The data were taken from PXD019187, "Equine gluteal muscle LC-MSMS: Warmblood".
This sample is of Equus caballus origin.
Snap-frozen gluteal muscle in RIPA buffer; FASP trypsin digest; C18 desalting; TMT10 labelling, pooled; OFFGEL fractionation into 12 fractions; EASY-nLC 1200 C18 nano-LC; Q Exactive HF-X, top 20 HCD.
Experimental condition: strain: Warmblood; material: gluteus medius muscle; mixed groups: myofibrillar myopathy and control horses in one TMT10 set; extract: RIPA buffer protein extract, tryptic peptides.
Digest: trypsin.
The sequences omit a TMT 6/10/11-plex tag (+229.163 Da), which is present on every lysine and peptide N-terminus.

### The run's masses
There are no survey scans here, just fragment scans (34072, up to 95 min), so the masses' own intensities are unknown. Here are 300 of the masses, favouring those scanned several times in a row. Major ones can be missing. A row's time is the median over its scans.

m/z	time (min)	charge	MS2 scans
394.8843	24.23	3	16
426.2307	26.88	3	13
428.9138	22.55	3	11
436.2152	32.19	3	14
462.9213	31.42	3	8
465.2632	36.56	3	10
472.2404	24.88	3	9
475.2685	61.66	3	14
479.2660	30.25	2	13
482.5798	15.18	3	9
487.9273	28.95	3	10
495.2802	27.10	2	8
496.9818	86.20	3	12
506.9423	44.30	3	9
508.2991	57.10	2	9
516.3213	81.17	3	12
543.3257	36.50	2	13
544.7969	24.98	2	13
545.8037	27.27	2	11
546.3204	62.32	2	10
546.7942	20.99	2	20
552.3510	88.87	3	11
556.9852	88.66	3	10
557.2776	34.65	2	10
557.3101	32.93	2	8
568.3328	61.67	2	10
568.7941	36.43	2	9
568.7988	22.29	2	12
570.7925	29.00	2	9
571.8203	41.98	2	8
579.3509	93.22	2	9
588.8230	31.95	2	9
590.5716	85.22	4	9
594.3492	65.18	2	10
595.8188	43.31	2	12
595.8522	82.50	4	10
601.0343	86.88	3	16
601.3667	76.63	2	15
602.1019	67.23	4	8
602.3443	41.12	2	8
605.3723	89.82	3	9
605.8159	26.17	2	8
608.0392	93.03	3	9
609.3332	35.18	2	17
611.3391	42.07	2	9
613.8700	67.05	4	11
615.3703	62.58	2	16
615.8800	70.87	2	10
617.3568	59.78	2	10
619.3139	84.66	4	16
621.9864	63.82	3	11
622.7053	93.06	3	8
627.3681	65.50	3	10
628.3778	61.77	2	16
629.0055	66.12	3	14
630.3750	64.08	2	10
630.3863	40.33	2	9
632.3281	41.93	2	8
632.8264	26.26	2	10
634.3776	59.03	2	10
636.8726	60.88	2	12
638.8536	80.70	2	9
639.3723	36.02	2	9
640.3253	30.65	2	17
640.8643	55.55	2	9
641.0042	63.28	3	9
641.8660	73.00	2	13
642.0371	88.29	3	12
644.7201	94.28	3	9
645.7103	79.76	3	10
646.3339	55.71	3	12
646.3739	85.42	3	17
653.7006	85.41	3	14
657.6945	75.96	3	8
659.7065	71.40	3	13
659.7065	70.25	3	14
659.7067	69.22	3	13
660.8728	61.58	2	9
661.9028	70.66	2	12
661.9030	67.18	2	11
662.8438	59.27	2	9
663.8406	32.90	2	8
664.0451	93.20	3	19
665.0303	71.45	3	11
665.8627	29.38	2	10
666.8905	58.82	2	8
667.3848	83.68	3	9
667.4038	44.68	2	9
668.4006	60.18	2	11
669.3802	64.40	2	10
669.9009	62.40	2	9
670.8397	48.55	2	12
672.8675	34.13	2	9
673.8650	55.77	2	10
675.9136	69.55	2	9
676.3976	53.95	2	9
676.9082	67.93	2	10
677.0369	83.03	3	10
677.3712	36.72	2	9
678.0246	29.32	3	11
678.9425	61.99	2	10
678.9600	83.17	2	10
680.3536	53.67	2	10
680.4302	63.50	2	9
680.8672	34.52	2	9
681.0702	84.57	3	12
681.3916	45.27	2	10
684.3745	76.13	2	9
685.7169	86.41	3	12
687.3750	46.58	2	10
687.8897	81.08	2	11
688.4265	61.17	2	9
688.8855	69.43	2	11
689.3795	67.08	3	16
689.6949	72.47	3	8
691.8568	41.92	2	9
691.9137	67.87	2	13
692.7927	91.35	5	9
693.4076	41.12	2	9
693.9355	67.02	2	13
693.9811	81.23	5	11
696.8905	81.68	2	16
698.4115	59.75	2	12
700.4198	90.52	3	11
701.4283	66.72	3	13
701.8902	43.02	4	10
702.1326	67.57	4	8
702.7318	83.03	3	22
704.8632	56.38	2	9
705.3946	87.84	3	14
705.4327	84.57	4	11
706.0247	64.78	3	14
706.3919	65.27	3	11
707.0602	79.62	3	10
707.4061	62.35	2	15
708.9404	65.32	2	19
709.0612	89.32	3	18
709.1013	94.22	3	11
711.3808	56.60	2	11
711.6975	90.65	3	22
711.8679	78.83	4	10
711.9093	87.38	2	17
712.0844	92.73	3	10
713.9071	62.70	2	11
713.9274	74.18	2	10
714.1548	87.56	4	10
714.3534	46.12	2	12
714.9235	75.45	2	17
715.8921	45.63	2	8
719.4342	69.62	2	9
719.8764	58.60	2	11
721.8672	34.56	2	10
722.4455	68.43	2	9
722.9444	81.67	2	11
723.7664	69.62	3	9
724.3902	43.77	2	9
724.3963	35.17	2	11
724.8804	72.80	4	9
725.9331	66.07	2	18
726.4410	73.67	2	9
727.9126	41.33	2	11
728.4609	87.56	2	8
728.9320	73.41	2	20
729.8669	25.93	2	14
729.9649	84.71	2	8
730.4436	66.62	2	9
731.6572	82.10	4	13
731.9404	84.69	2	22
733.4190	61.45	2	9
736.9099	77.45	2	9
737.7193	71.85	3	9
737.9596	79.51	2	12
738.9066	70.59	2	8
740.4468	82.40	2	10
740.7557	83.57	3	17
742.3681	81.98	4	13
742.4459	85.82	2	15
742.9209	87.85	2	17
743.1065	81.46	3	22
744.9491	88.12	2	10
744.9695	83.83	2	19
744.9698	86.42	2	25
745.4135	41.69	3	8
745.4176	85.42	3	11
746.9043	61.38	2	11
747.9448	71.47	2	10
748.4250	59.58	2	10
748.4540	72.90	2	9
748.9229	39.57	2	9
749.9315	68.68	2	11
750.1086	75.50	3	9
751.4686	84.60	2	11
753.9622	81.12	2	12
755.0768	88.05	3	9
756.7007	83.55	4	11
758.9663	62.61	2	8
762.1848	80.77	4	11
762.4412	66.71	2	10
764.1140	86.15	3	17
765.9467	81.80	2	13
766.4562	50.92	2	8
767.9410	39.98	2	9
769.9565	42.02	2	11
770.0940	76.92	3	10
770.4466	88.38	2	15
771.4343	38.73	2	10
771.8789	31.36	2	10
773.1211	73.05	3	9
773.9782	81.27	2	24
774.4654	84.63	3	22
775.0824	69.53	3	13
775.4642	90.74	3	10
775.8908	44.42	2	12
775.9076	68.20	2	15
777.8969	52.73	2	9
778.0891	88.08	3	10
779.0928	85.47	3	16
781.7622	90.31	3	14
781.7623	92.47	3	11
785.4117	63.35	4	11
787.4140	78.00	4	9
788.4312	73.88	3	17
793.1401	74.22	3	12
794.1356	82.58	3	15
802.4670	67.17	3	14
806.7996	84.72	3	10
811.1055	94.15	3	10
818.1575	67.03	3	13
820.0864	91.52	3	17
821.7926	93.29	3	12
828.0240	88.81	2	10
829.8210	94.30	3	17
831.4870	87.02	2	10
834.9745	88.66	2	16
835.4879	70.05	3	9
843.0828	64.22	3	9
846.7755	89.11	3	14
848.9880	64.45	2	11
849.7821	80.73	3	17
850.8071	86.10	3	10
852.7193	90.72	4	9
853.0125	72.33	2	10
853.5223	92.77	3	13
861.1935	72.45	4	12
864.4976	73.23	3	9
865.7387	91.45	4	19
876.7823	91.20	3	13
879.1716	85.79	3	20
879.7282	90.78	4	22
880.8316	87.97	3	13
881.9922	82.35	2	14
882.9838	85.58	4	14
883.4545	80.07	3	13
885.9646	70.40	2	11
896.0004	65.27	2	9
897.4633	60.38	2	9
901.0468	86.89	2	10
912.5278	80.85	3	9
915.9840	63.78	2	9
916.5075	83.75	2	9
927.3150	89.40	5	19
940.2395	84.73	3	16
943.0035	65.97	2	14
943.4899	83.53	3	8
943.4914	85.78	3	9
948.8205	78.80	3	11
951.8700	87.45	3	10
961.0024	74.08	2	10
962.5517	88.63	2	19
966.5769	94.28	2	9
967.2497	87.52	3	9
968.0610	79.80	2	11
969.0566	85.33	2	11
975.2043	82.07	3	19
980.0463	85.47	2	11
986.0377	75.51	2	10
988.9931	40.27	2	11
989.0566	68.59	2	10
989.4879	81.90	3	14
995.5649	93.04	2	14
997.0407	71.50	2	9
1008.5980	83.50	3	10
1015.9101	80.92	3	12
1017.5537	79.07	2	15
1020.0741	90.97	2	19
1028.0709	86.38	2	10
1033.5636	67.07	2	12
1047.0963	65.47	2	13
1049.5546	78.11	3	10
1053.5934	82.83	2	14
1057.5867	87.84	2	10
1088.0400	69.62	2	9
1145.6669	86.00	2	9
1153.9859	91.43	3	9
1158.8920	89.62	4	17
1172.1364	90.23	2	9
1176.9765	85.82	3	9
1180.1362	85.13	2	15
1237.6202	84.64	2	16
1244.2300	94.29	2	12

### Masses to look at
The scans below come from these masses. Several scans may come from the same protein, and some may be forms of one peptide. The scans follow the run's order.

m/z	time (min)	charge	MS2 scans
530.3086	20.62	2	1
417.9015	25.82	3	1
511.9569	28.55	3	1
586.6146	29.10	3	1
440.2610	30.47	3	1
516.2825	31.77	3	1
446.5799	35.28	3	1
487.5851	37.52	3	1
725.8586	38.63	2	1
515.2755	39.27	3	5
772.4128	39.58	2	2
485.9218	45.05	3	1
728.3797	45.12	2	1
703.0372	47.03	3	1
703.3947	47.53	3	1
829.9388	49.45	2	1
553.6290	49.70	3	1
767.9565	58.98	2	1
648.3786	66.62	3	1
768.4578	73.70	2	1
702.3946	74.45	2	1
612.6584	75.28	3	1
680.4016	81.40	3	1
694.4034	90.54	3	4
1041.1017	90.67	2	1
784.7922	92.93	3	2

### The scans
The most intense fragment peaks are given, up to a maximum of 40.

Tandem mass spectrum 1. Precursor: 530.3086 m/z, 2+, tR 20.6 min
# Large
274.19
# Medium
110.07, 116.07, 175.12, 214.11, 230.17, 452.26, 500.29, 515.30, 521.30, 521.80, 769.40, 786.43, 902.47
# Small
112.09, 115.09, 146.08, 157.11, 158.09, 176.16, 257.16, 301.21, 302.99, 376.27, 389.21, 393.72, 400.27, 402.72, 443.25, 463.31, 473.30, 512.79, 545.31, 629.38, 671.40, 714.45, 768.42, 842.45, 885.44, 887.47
Peak identities: 175.12 -> y1 | 274.19 -> y2 | 389.21 -> y3 | 545.31 -> y4 | 301.21 -> b1 | 400.27 -> b2 | 515.30 -> b3 | 671.40 -> b4 | 786.43 -> b5 | 393.72 -> b5++ | 443.25 -> b6++ | 157.11 -> y1-H2O | 158.09 -> y1-NH3 | 257.16 -> y2-NH3 | 768.42 -> b5-H2O | 769.40 -> b5-NH3 | 521.30 -> p-H2O++ | 521.80 -> p-NH3++ | 112.09 -> R-NH3 immonium | 230.17 -> tag ion
Putative IDs:
1. AVDRDVR	0.99

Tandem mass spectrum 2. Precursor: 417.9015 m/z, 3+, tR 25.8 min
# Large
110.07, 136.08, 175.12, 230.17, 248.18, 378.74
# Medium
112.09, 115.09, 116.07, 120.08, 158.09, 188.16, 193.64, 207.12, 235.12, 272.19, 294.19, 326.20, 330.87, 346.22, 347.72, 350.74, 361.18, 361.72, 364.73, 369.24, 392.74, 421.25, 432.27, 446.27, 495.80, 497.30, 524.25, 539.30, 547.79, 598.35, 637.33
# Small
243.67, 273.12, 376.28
Peak identities: 175.12 -> y1 | 361.18 -> y3 | 524.25 -> y4 | 637.33 -> y5 | 193.64 -> b1++ | 364.73 -> b4++ | 446.27 -> b5++ | 539.30 -> b7++ | 158.09 -> y1-NH3 | 273.12 -> y2-NH3 | 497.30 -> b2-NH3 | 598.35 -> b3-NH3 | 112.09 -> R-NH3 immonium | 136.08 -> Y immonium | 230.17 -> tag ion
Putative IDs:
1. RQTLYADR	0.99

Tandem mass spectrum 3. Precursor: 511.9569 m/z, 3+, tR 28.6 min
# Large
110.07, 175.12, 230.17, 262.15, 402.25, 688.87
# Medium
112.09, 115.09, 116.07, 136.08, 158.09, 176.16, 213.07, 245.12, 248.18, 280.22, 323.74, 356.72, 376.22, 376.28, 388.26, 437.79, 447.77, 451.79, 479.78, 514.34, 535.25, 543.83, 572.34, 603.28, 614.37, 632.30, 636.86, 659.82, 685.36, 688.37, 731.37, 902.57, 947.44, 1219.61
Peak identities: 175.12 -> y1 | 262.15 -> y2 | 535.25 -> y5 | 632.30 -> y6 | 731.37 -> y7 | 947.44 -> y9 | 402.25 -> b3++ | 902.57 -> b4 | 451.79 -> b4++ | 543.83 -> b6++ | 572.34 -> b7++ | 636.86 -> b8++ | 158.09 -> y1-NH3 | 245.12 -> y2-NH3 | 112.09 -> R-NH3 immonium | 230.17 -> tag ion
Putative IDs:
1. KSEVPSGESR	0.99

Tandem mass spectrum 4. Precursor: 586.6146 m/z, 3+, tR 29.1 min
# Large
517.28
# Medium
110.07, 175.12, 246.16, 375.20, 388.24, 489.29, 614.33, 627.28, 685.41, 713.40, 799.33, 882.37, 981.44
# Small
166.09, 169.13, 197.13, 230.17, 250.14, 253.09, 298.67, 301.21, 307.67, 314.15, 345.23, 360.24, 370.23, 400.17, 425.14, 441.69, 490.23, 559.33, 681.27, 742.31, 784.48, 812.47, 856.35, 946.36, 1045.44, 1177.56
Peak identities: 175.12 -> y1 | 246.16 -> y2 | 375.20 -> y3 | 490.23 -> y4 | 627.28 -> y5 | 314.15 -> y5++ | 742.31 -> y6 | 799.33 -> y7 | 400.17 -> y7++ | 946.36 -> y8 | 1045.44 -> y9 | 301.21 -> b1 | 388.24 -> b2 | 517.28 -> b3 | 614.33 -> b4 | 713.40 -> b5 | 812.47 -> b6 | 882.37 -> y8-CH4SO | 981.44 -> y9-CH4SO | 1177.56 -> y11-CH4SO | 370.23 -> b2-H2O | 360.24 -> a2 | 489.29 -> a3 | 685.41 -> a5 | 784.48 -> a6 | 169.13 -> int PV-CO | 197.13 -> int PV | 253.09 -> int DH | 425.14 -> int GDHD | 110.07 -> H immonium | 230.17 -> tag ion
Putative IDs:
1. ASEPVVM[Oxidation]GDHDEAR	0.99

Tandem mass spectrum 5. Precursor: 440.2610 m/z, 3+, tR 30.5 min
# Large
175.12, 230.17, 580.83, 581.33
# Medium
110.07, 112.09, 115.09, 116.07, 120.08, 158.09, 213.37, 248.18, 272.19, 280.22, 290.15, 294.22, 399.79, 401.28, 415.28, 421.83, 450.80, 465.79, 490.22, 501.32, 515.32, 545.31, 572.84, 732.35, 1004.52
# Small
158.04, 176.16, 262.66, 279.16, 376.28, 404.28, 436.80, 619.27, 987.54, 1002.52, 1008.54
Peak identities: 175.12 -> y1 | 290.15 -> y2 | 490.22 -> y4 | 619.27 -> y5 | 732.35 -> y6 | 294.22 -> b1++ | 415.28 -> b3++ | 450.80 -> b4++ | 515.32 -> b5++ | 572.84 -> b6++ | 158.09 -> y1-NH3 | 112.09 -> R-NH3 immonium | 230.17 -> tag ion
Putative IDs:
1. KLEAEDR	0.99

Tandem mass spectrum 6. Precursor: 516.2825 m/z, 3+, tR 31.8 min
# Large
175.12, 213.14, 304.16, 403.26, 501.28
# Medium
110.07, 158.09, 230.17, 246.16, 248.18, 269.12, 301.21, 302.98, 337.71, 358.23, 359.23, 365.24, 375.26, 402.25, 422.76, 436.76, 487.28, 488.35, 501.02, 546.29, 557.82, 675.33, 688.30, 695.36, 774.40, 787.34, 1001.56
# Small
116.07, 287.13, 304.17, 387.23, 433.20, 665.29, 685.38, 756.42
Peak identities: 175.12 -> y1 | 304.16 -> y2 | 433.20 -> y3 | 546.29 -> y4 | 675.33 -> y5 | 774.40 -> y6 | 387.23 -> b5++ | 436.76 -> b6++ | 1001.56 -> b7 | 501.28 -> b7++ | 557.82 -> b8++ | 158.09 -> y1-NH3 | 287.13 -> y2-NH3 | 685.38 -> b4-NH3 | 756.42 -> b5-NH3 | 230.17 -> tag ion
Putative IDs:
1. RQTSAVELEER	0.98

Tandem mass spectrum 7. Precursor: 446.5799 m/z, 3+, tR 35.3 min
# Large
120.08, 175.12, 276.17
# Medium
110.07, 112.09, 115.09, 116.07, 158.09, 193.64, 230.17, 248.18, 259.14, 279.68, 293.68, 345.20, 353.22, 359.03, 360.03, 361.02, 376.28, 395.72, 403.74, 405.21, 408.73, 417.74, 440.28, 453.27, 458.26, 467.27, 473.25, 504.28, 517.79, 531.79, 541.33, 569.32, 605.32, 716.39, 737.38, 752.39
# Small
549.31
Peak identities: 175.12 -> y1 | 276.17 -> y2 | 405.21 -> y3 | 504.28 -> y4 | 605.32 -> y5 | 752.39 -> y6 | 193.64 -> b1++ | 293.68 -> b3++ | 417.74 -> b5++ | 467.27 -> b6++ | 531.79 -> b7++ | 158.09 -> y1-NH3 | 259.14 -> y2-NH3 | 440.28 -> b2-NH3 | 569.32 -> b3-NH3 | 716.39 -> b4-NH3 | 408.73 -> b5-H2O++ | 112.09 -> R-NH3 immonium | 120.08 -> F immonium | 230.17 -> tag ion
Putative IDs:
1. RAEFTVETR	0.99

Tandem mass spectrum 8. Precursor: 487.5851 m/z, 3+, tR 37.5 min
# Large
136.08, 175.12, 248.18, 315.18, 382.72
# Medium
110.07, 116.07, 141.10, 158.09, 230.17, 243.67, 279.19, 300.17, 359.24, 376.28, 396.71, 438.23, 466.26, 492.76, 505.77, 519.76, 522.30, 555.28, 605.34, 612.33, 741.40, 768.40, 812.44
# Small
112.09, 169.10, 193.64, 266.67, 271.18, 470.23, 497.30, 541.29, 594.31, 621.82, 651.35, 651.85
Peak identities: 175.12 -> y1 | 359.24 -> y3 | 522.30 -> y4 | 193.64 -> b1++ | 315.18 -> b3++ | 396.71 -> b4++ | 470.23 -> b5++ | 158.09 -> y1-NH3 | 271.18 -> y2-NH3 | 605.34 -> y5-CH4SO | 768.40 -> y6-CH4SO | 497.30 -> b2-NH3 | 612.33 -> b3-NH3 | 466.26 -> p-CH4SO+++ | 112.09 -> R-NH3 immonium | 136.08 -> Y immonium | 230.17 -> tag ion
Putative IDs:
1. RQDYM[Oxidation]YALR	0.99

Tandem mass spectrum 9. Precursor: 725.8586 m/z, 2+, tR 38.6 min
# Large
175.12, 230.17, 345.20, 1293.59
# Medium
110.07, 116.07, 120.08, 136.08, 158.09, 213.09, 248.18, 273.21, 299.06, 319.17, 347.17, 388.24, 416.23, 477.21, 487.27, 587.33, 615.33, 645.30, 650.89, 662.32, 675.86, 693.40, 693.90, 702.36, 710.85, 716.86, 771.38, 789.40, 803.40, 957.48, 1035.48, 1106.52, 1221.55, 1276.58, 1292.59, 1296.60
Peak identities: 175.12 -> y1 | 347.17 -> y3 | 662.32 -> y6 | 1035.48 -> y10 | 1106.52 -> y11 | 345.20 -> b1 | 416.23 -> b2 | 487.27 -> b3 | 615.33 -> b4 | 702.36 -> b5 | 789.40 -> b6 | 957.48 -> b8 | 158.09 -> y1-NH3 | 477.21 -> y4-NH3 | 645.30 -> y6-NH3 | 771.38 -> b6-H2O | 388.24 -> a2 | 587.33 -> a4 | 716.86 -> p-H2O++ | 120.08 -> F immonium | 230.17 -> tag ion
Putative IDs:
1. DAAQSSPAFGDR	0.99

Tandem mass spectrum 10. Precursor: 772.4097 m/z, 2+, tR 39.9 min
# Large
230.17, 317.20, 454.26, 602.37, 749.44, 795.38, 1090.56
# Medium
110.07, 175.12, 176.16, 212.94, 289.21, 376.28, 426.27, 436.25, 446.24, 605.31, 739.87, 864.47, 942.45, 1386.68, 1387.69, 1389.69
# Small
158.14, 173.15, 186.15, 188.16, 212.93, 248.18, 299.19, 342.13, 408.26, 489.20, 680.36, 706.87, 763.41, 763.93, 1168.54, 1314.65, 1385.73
Peak identities: 376.28 -> y1 | 602.37 -> y3 | 749.44 -> y4 | 864.47 -> y5 | 1090.56 -> y7 | 317.20 -> b1 | 454.26 -> b2 | 680.36 -> b4 | 795.38 -> b5 | 942.45 -> b6 | 1168.54 -> b8 | 605.31 -> y8-H2O++ | 436.25 -> b2-H2O | 289.21 -> a1 | 426.27 -> a2 | 763.41 -> p-H2O++ | 342.13 -> int PED | 489.20 -> int PEDF | 110.07 -> H immonium | 230.17 -> tag ion
Putative IDs:
1. SHPEDFPEK	0.99

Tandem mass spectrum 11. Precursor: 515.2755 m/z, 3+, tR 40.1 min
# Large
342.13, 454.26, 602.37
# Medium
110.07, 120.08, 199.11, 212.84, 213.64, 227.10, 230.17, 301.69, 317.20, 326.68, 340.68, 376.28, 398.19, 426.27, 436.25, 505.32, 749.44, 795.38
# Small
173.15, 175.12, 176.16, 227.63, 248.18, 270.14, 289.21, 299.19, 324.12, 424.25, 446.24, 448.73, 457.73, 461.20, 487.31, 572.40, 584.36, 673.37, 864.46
The same neutral mass as scan 10, in a different charge state and at about the same time. Recurring here: scan 10's b1, b2, b5, y1, y3, y4 and y5.
Peak identities: 376.28 -> y1 | 505.32 -> y2 | 602.37 -> y3 | 301.69 -> y3++ | 749.44 -> y4 | 864.46 -> y5 | 317.20 -> b1 | 454.26 -> b2 | 227.63 -> b2++ | 340.68 -> b4++ | 795.38 -> b5 | 398.19 -> b5++ | 487.31 -> y2-H2O | 584.36 -> y3-H2O | 436.25 -> b2-H2O | 289.21 -> a1 | 426.27 -> a2 | 199.11 -> int PE-CO | 227.10 -> int PE | 324.12 -> int PED-H2O | 342.13 -> int PED | 110.07 -> H immonium | 120.08 -> F immonium | 230.17 -> tag ion
Putative IDs:
1. SHPEDFPEK	0.99

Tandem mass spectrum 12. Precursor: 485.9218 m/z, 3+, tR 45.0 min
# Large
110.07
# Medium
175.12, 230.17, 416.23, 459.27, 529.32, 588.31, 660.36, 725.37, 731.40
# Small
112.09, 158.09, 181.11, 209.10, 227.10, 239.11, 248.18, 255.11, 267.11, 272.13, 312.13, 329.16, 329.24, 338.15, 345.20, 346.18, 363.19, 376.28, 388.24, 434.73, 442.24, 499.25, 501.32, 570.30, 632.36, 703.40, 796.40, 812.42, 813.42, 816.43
Peak identities: 175.12 -> y1 | 346.18 -> y3 | 459.27 -> y4 | 588.31 -> y5 | 725.37 -> y6 | 363.19 -> y6++ | 796.40 -> y7 | 345.20 -> b1 | 416.23 -> b2 | 529.32 -> b3 | 660.36 -> b4 | 731.40 -> b5 | 434.73 -> b6++ | 499.25 -> b7++ | 158.09 -> y1-NH3 | 272.13 -> y2-NH3 | 329.16 -> y3-NH3 | 442.24 -> y4-NH3 | 570.30 -> y5-H2O | 388.24 -> a2 | 501.32 -> a3 | 632.36 -> a4 | 703.40 -> a5 | 181.11 -> int AH-CO | 209.10 -> int AH | 239.11 -> int HE-CO | 267.11 -> int HE | 338.15 -> int AHE | 110.07 -> H immonium | 112.09 -> R-NH3 immonium | 230.17 -> tag ion
Putative IDs:
1. DALMAHELGNR	0.99

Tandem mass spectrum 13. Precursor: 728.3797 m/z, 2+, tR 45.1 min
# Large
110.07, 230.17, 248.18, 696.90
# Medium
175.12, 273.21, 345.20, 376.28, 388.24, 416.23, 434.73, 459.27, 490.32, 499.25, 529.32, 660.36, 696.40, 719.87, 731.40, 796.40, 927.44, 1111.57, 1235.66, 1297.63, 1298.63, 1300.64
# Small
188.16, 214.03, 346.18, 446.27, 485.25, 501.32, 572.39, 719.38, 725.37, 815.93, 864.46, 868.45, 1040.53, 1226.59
Same neutral mass as scan 12, in a different charge state and at about the same time. Recurring here: that scan's b5, b6++, b7++, y1, y3, y4, y6 and y7.
Peak identities: 175.12 -> y1 | 346.18 -> y3 | 459.27 -> y4 | 725.37 -> y6 | 796.40 -> y7 | 927.44 -> y8 | 1040.53 -> y9 | 1111.57 -> y10 | 345.20 -> b1 | 416.23 -> b2 | 529.32 -> b3 | 660.36 -> b4 | 731.40 -> b5 | 868.45 -> b6 | 434.73 -> b6++ | 499.25 -> b7++ | 388.24 -> a2 | 501.32 -> a3 | 719.38 -> p-H2O++ | 719.87 -> p-NH3++ | 110.07 -> H immonium | 230.17 -> tag ion
Putative IDs:
1. DALMAHELGNR	0.99

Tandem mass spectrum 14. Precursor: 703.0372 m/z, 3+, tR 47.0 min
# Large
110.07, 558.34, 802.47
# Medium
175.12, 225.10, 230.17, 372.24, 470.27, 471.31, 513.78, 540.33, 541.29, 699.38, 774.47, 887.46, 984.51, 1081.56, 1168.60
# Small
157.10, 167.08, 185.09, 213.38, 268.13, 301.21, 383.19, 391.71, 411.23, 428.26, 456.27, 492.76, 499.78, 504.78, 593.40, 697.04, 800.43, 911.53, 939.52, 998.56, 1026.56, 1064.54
Peak identities: 175.12 -> y1 | 428.26 -> y4 | 699.38 -> y7 | 800.43 -> y8 | 887.46 -> y9 | 984.51 -> y10 | 492.76 -> y10++ | 1081.56 -> y11 | 541.29 -> y11++ | 1168.60 -> y12 | 301.21 -> b1 | 372.24 -> b2 | 471.31 -> b3 | 558.34 -> b4 | 802.47 -> b6 | 939.52 -> b7 | 470.27 -> b7++ | 1026.56 -> b8 | 513.78 -> b8++ | 411.23 -> y4-NH3 | 391.71 -> y8-H2O++ | 1064.54 -> y11-NH3 | 540.33 -> b4-H2O | 504.78 -> b8-H2O++ | 774.47 -> a6 | 911.53 -> a7 | 998.56 -> a8 | 697.04 -> p-H2O+++ | 157.10 -> int GV | 167.08 -> int SP-H2O | 185.09 -> int SP | 225.10 -> int HS | 383.19 -> int PPST | 110.07 -> H immonium | 230.17 -> tag ion
Putative IDs:
1. AAVSPFHSPPSTPSSPGVR	0.99

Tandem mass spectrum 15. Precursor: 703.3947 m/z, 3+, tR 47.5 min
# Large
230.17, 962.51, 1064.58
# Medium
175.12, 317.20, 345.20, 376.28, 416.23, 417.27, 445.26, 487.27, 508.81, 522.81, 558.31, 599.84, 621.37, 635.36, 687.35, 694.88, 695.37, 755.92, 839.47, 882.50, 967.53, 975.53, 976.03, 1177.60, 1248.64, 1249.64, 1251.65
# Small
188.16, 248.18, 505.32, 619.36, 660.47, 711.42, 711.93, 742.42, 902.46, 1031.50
Peak identities: 175.12 -> y1 | 742.42 -> y7 | 839.47 -> y8 | 967.53 -> y10 | 1064.58 -> y11 | 711.42 -> y12++ | 882.50 -> y16++ | 345.20 -> b1 | 416.23 -> b2 | 487.27 -> b3 | 558.31 -> b4 | 687.35 -> b5 | 522.81 -> b6++ | 599.84 -> b8++ | 635.36 -> b9++ | 755.92 -> b12++ | 317.20 -> a1 | 230.17 -> tag ion | 711.93 -> y12++ 13C
Putative IDs:
1. DAAAEKPGAPGSPLNVR	0.99

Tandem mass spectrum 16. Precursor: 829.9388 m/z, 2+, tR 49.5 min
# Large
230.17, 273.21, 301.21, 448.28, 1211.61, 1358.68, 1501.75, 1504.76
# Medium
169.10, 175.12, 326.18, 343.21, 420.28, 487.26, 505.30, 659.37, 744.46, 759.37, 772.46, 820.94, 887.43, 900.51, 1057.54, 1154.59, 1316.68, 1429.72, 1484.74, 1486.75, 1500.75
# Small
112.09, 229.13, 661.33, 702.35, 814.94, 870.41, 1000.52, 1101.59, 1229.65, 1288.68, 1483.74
Peak identities: 175.12 -> y1 | 343.21 -> y3 | 487.26 -> y5 | 702.35 -> y8 | 759.37 -> y9 | 887.43 -> y10 | 1000.52 -> y11 | 1057.54 -> y12 | 1154.59 -> y13 | 1211.61 -> y14 | 1358.68 -> y15 | 301.21 -> b1 | 448.28 -> b2 | 505.30 -> b3 | 659.37 -> b5 | 772.46 -> b6 | 900.51 -> b7 | 1101.59 -> b10 | 1229.65 -> b12 | 1316.68 -> b13 | 229.13 -> y2-NH3 | 326.18 -> y3-NH3 | 870.41 -> y10-NH3 | 273.21 -> a1 | 420.28 -> a2 | 744.46 -> a6 | 1288.68 -> a13 | 820.94 -> p-H2O++ | 169.10 -> int PA | 112.09 -> R-NH3 immonium | 230.17 -> tag ion
Putative IDs:
1. AFGPGLQGGSAGSPAR	0.99

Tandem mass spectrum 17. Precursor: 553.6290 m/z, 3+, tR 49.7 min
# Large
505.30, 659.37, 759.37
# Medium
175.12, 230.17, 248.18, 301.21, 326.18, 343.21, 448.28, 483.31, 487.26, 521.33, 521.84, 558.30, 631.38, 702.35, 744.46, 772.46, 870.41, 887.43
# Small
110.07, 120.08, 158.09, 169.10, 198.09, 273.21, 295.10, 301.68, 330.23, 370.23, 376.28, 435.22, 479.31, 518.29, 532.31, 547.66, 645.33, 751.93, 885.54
Same neutral mass as scan 16, at another charge and at about the same time. The peaks in common include scan 16's b5, b6, y1, y3, y5, y8, y9 and y10.
Peak identities: 175.12 -> y1 | 343.21 -> y3 | 487.26 -> y5 | 558.30 -> y6 | 645.33 -> y7 | 702.35 -> y8 | 759.37 -> y9 | 887.43 -> y10 | 301.21 -> b1 | 448.28 -> b2 | 505.30 -> b3 | 659.37 -> b5 | 772.46 -> b6 | 158.09 -> y1-NH3 | 326.18 -> y3-NH3 | 870.41 -> y10-NH3 | 435.22 -> y10-H2O++ | 273.21 -> a1 | 631.38 -> a5 | 744.46 -> a6 | 169.10 -> int PA | 120.08 -> F immonium | 230.17 -> tag ion
Putative IDs:
1. AFGPGLQGGSAGSPAR	0.99

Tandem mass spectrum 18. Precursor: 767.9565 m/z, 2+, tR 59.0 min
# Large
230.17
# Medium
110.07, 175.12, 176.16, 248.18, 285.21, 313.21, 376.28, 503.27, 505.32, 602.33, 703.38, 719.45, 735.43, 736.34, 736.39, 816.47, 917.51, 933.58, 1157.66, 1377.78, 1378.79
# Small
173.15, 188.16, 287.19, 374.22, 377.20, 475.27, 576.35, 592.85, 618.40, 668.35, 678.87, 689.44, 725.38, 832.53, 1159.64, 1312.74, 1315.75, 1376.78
Peak identities: 376.28 -> y1 | 505.32 -> y2 | 618.40 -> y3 | 719.45 -> y4 | 832.53 -> y5 | 933.58 -> y6 | 287.19 -> b1 | 374.22 -> b2 | 503.27 -> b3 | 602.33 -> b4 | 703.38 -> b5 | 816.47 -> b6 | 917.51 -> b7 | 1159.64 -> b9 | 475.27 -> a3 | 230.17 -> tag ion
Putative IDs:
1. GSEVTITIEK	0.99

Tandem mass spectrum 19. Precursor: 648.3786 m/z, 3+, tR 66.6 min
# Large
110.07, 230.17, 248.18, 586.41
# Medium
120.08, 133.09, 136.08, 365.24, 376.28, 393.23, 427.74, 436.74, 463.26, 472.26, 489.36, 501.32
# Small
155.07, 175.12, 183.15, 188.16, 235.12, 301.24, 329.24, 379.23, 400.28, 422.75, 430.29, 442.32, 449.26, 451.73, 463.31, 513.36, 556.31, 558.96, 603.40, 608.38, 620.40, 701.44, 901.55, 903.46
Peak identities: 376.28 -> y1 | 489.36 -> y2 | 586.41 -> y3 | 701.44 -> y4 | 901.55 -> y6 | 430.29 -> b2 | 501.32 -> b3 | 393.23 -> b5++ | 436.74 -> b6++ | 472.26 -> b7++ | 427.74 -> b6-H2O++ | 463.26 -> b7-H2O++ | 556.31 -> b9-H2O++ | 110.07 -> H immonium | 120.08 -> F immonium | 230.17 -> tag ion
Putative IDs:
1. SIAFHSAVSLDPIK	0.99

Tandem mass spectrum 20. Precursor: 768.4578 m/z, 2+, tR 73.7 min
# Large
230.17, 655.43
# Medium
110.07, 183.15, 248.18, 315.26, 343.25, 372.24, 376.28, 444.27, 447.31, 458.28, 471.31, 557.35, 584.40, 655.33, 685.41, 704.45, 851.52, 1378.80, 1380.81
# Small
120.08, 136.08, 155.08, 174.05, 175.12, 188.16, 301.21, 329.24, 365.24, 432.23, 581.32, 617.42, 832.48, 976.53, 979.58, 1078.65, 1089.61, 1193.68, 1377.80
Peak identities: 376.28 -> y1 | 447.31 -> y2 | 617.42 -> y4 | 704.45 -> y5 | 851.52 -> y6 | 979.58 -> y7 | 1078.65 -> y8 | 1193.68 -> y9 | 343.25 -> b1 | 458.28 -> b2 | 557.35 -> b3 | 685.41 -> b4 | 832.48 -> b5 | 976.53 -> b7 | 1089.61 -> b8 | 315.26 -> a1 | 120.08 -> F immonium | 230.17 -> tag ion
Putative IDs:
1. LDVQFSGLAK	0.99

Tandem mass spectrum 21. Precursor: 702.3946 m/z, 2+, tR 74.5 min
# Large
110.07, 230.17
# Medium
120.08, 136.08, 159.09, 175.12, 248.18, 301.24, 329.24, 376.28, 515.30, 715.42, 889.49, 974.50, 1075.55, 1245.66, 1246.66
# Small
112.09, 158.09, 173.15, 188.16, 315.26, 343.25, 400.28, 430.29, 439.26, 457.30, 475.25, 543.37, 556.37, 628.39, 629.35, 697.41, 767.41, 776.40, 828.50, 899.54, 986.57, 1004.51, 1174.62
Peak identities: 175.12 -> y1 | 776.40 -> y7 | 889.49 -> y8 | 1004.51 -> y9 | 1075.55 -> y10 | 329.24 -> b1 | 400.28 -> b2 | 515.30 -> b3 | 628.39 -> b4 | 715.42 -> b5 | 828.50 -> b6 | 899.54 -> b7 | 986.57 -> b8 | 158.09 -> y1-NH3 | 697.41 -> b5-H2O | 301.24 -> a1 | 112.09 -> R-NH3 immonium | 159.09 -> W immonium | 230.17 -> tag ion
Putative IDs:
1. VADISLASWGR	0.99

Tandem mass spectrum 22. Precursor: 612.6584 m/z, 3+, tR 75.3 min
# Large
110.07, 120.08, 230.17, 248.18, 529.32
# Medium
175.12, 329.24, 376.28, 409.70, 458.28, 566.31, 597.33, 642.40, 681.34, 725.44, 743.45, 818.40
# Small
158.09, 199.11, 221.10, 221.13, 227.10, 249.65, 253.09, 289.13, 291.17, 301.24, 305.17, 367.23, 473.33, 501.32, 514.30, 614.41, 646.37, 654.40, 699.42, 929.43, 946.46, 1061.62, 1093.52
Peak identities: 175.12 -> y1 | 566.31 -> y4 | 681.34 -> y5 | 818.40 -> y6 | 409.70 -> y6++ | 946.46 -> y7 | 1093.52 -> y8 | 329.24 -> b1 | 458.28 -> b2 | 529.32 -> b3 | 642.40 -> b4 | 743.45 -> b5 | 158.09 -> y1-NH3 | 289.13 -> y2-NH3 | 929.43 -> y7-NH3 | 725.44 -> b5-H2O | 301.24 -> a1 | 501.32 -> a3 | 614.41 -> a4 | 253.09 -> int HD | 110.07 -> H immonium | 120.08 -> F immonium | 230.17 -> tag ion
Putative IDs:
1. VEALTFQHDFLMR	0.99

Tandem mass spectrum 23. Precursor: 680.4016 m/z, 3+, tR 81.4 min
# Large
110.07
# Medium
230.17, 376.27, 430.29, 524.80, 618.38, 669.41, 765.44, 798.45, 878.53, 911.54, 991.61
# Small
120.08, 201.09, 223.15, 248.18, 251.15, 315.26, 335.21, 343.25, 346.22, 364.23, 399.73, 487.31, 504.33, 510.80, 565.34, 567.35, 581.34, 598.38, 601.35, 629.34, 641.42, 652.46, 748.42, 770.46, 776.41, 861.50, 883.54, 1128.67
Peak identities: 376.27 -> y1 | 504.33 -> y2 | 618.38 -> y3 | 765.44 -> y4 | 878.53 -> y5 | 991.61 -> y6 | 1128.67 -> y7 | 343.25 -> b1 | 430.29 -> b2 | 598.38 -> b4 | 669.41 -> b5 | 798.45 -> b6 | 911.54 -> b7 | 524.80 -> b8++ | 581.34 -> b9++ | 487.31 -> y2-NH3 | 601.35 -> y3-NH3 | 748.42 -> y4-NH3 | 861.50 -> y5-NH3 | 315.26 -> a1 | 641.42 -> a5 | 770.46 -> a6 | 883.54 -> a7 | 201.09 -> int AE | 223.15 -> int LH-CO | 251.15 -> int LH | 364.23 -> int LHL | 110.07 -> H immonium | 120.08 -> F immonium | 230.17 -> tag ion
Putative IDs:
1. LSPAAELHLIFNQK	0.99

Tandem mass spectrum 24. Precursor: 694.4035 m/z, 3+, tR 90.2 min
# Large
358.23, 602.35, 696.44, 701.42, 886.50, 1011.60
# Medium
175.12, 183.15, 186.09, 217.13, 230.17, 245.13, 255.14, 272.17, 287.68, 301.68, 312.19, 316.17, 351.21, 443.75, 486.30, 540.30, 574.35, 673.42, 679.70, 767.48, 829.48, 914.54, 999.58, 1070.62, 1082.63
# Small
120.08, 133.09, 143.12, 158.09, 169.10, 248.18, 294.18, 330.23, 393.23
Peak identities: 175.12 -> y1 | 272.17 -> y2 | 486.30 -> y4 | 696.44 -> y6 | 767.48 -> y7 | 914.54 -> y8 | 1011.60 -> y9 | 1082.63 -> y10 | 358.23 -> b1 | 602.35 -> b3 | 701.42 -> b4 | 829.48 -> b5 | 886.50 -> b6 | 999.58 -> b7 | 1070.62 -> b8 | 158.09 -> y1-NH3 | 255.14 -> y2-NH3 | 330.23 -> a1 | 574.35 -> a3 | 673.42 -> a4 | 169.10 -> int AP | 186.09 -> int QG | 217.13 -> int PF-CO | 245.13 -> int PF | 294.18 -> int PIT-H2O | 312.19 -> int PIT | 316.17 -> int APF | 120.08 -> F immonium | 230.17 -> tag ion
Putative IDs:
1. QPFVQGLAPFAPITLPR	0.99

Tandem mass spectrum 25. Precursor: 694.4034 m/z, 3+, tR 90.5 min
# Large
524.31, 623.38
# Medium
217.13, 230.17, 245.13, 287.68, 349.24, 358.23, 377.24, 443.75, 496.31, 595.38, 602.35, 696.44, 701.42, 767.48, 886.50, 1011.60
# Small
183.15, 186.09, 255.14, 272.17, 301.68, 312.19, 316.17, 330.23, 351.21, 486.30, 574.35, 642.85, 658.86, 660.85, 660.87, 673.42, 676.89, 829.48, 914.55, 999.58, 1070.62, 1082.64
Same precursor as scan 24 and at about the same time. Recurring here: scan 24's b8, y2, y4, y6, y7, y8, y9 and y10.
Peak identities: 272.17 -> y2 | 486.30 -> y4 | 696.44 -> y6 | 767.48 -> y7 | 914.55 -> y8 | 1011.60 -> y9 | 1082.64 -> y10 | 358.23 -> b1 | 602.35 -> b3 | 701.42 -> b4 | 829.48 -> b5 | 886.50 -> b6 | 999.58 -> b7 | 1070.62 -> b8 | 255.14 -> y2-NH3 | 330.23 -> a1 | 574.35 -> a3 | 673.42 -> a4 | 312.19 -> int PIT | 316.17 -> int APF | 230.17 -> tag ion
Putative IDs:
1. QPFVQGLAPFAPITLPR	0.99

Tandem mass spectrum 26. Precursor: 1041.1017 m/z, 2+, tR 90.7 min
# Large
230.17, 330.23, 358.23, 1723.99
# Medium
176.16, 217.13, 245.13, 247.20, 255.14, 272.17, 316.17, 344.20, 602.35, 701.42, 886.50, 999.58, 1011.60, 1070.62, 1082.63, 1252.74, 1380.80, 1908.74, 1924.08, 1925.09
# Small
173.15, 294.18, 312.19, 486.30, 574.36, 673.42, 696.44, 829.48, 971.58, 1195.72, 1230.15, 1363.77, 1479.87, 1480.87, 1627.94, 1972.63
Same neutral mass as scan 24, in a different charge state and at about the same time. Shared peaks include scan 24's b6, b7, b8, y2, y4, y6, y9 and y10.
Peak identities: 272.17 -> y2 | 486.30 -> y4 | 696.44 -> y6 | 1011.60 -> y9 | 1082.63 -> y10 | 1195.72 -> y11 | 1252.74 -> y12 | 1380.80 -> y13 | 1479.87 -> y14 | 1723.99 -> y16 | 358.23 -> b1 | 602.35 -> b3 | 701.42 -> b4 | 829.48 -> b5 | 886.50 -> b6 | 999.58 -> b7 | 1070.62 -> b8 | 255.14 -> y2-NH3 | 1363.77 -> y13-NH3 | 330.23 -> a1 | 574.36 -> a3 | 673.42 -> a4 | 971.58 -> a7 | 217.13 -> int PF-CO | 245.13 -> int PF | 294.18 -> int PIT-H2O | 312.19 -> int PIT | 316.17 -> int APF | 344.20 -> int PFV | 230.17 -> tag ion | 1480.87 -> y14 13C
Putative IDs:
1. QPFVQGLAPFAPITLPR	0.99

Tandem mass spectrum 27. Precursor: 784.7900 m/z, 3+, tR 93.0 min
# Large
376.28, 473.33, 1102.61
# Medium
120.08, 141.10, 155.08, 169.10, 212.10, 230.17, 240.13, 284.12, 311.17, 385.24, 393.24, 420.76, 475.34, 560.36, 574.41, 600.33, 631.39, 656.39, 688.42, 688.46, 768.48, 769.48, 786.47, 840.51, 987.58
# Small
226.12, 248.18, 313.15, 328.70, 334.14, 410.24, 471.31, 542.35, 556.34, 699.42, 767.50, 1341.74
Peak identities: 376.28 -> y1 | 473.33 -> y2 | 560.36 -> y3 | 631.39 -> y4 | 688.42 -> y5 | 393.24 -> y6++ | 471.31 -> b2 | 542.35 -> b3 | 656.39 -> b4 | 769.48 -> b5 | 840.51 -> b6 | 987.58 -> b7 | 1102.61 -> b8 | 1341.74 -> b11 | 141.10 -> int PA-CO | 155.08 -> int PG | 169.10 -> int PA | 226.12 -> int PGA | 240.13 -> int PAA | 284.12 -> int DPA | 313.15 -> int PGAS | 334.14 -> int AFD | 120.08 -> F immonium | 230.17 -> tag ion
Putative IDs:
1. LQANLAFDPAALLPGASPK	0.99

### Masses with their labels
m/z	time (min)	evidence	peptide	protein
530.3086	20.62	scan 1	AVDRDVR	ALAD
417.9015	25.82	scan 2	RQTLYADR	MYOM3
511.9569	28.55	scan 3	KSEVPSGESR	EIF3C
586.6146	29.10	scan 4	ASEPVVM[Oxidation]GDHDEAR	MYOM3
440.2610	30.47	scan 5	KLEAEDR	AGT
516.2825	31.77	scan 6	RQTSAVELEER	MYOM3
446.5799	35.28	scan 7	RAEFTVETR	FLNA
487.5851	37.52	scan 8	RQDYM[Oxidation]YALR	NDUFC2
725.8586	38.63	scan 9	DAAQSSPAFGDR	ALAD
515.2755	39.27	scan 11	SHPEDFPEK	NDUFC2
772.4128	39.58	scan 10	SHPEDFPEK	NDUFC2
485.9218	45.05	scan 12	DALMAHELGNR	ALAD
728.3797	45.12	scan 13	DALMAHELGNR	ALAD
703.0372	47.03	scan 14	AAVSPFHSPPSTPSSPGVR	RCSD1
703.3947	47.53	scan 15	DAAAEKPGAPGSPLNVR	MYOM3
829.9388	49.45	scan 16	AFGPGLQGGSAGSPAR	FLNA
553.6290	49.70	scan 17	AFGPGLQGGSAGSPAR	FLNA
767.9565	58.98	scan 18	GSEVTITIEK	MYOM3
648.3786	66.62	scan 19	SIAFHSAVSLDPIK	STRAP
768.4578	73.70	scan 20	LDVQFSGLAK	FLNA
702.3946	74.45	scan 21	VADISLASWGR	Adenosylhomocysteinase (F6VIG9)
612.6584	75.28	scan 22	VEALTFQHDFLMR	AGT
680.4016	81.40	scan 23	LSPAAELHLIFNQK	MYOM3
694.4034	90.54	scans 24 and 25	QPFVQGLAPFAPITLPR	AGT
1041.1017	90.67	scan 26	QPFVQGLAPFAPITLPR	AGT
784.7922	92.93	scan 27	LQANLAFDPAALLPGASPK	RCSD1

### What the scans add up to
- Scans 1, 9, 12 and 13: 3 peptides of Delta-aminolevulinic acid dehydratase (ALAD, A0A9L0RDT1). These scans cover residues 228-238, 258-269 and 285-291 of its 377 residues.
- Scans 2, 4, 6, 15, 18 and 23: 6 peptides of Myomesin-3 (MYOM3, F6S5A5). These scans cover residues 28-38, 261-268, 306-322, 403-416, 974-987 and 1330-1339 of its 1379 residues.
- Scans 5, 22, 24, 25 and 26: 3 peptides of Angiotensinogen (AGT, F6W4R2). These scans cover residues 110-116, 236-252 and 372-384 of its 499 residues.
- Scans 7, 16, 17 and 20: 3 peptides of Filamin A (FLNA, F7BH02). These scans cover residues 301-309, 907-916 and 1072-1087 of its 2647 residues.
- Scans 8, 10 and 11: 2 peptides of NADH dehydrogenase [ubiquinone] 1 subunit C2 (NDUFC2, A0A3Q2L2I0). These scans cover residues 78-86 and 96-104 of its 125 residues.
- Scans 14 and 27: 2 peptides of RCSD domain containing 1 (RCSD1, A0A9L0S1M4). These scans cover residues 140-158 and 164-182 of its 446 residues.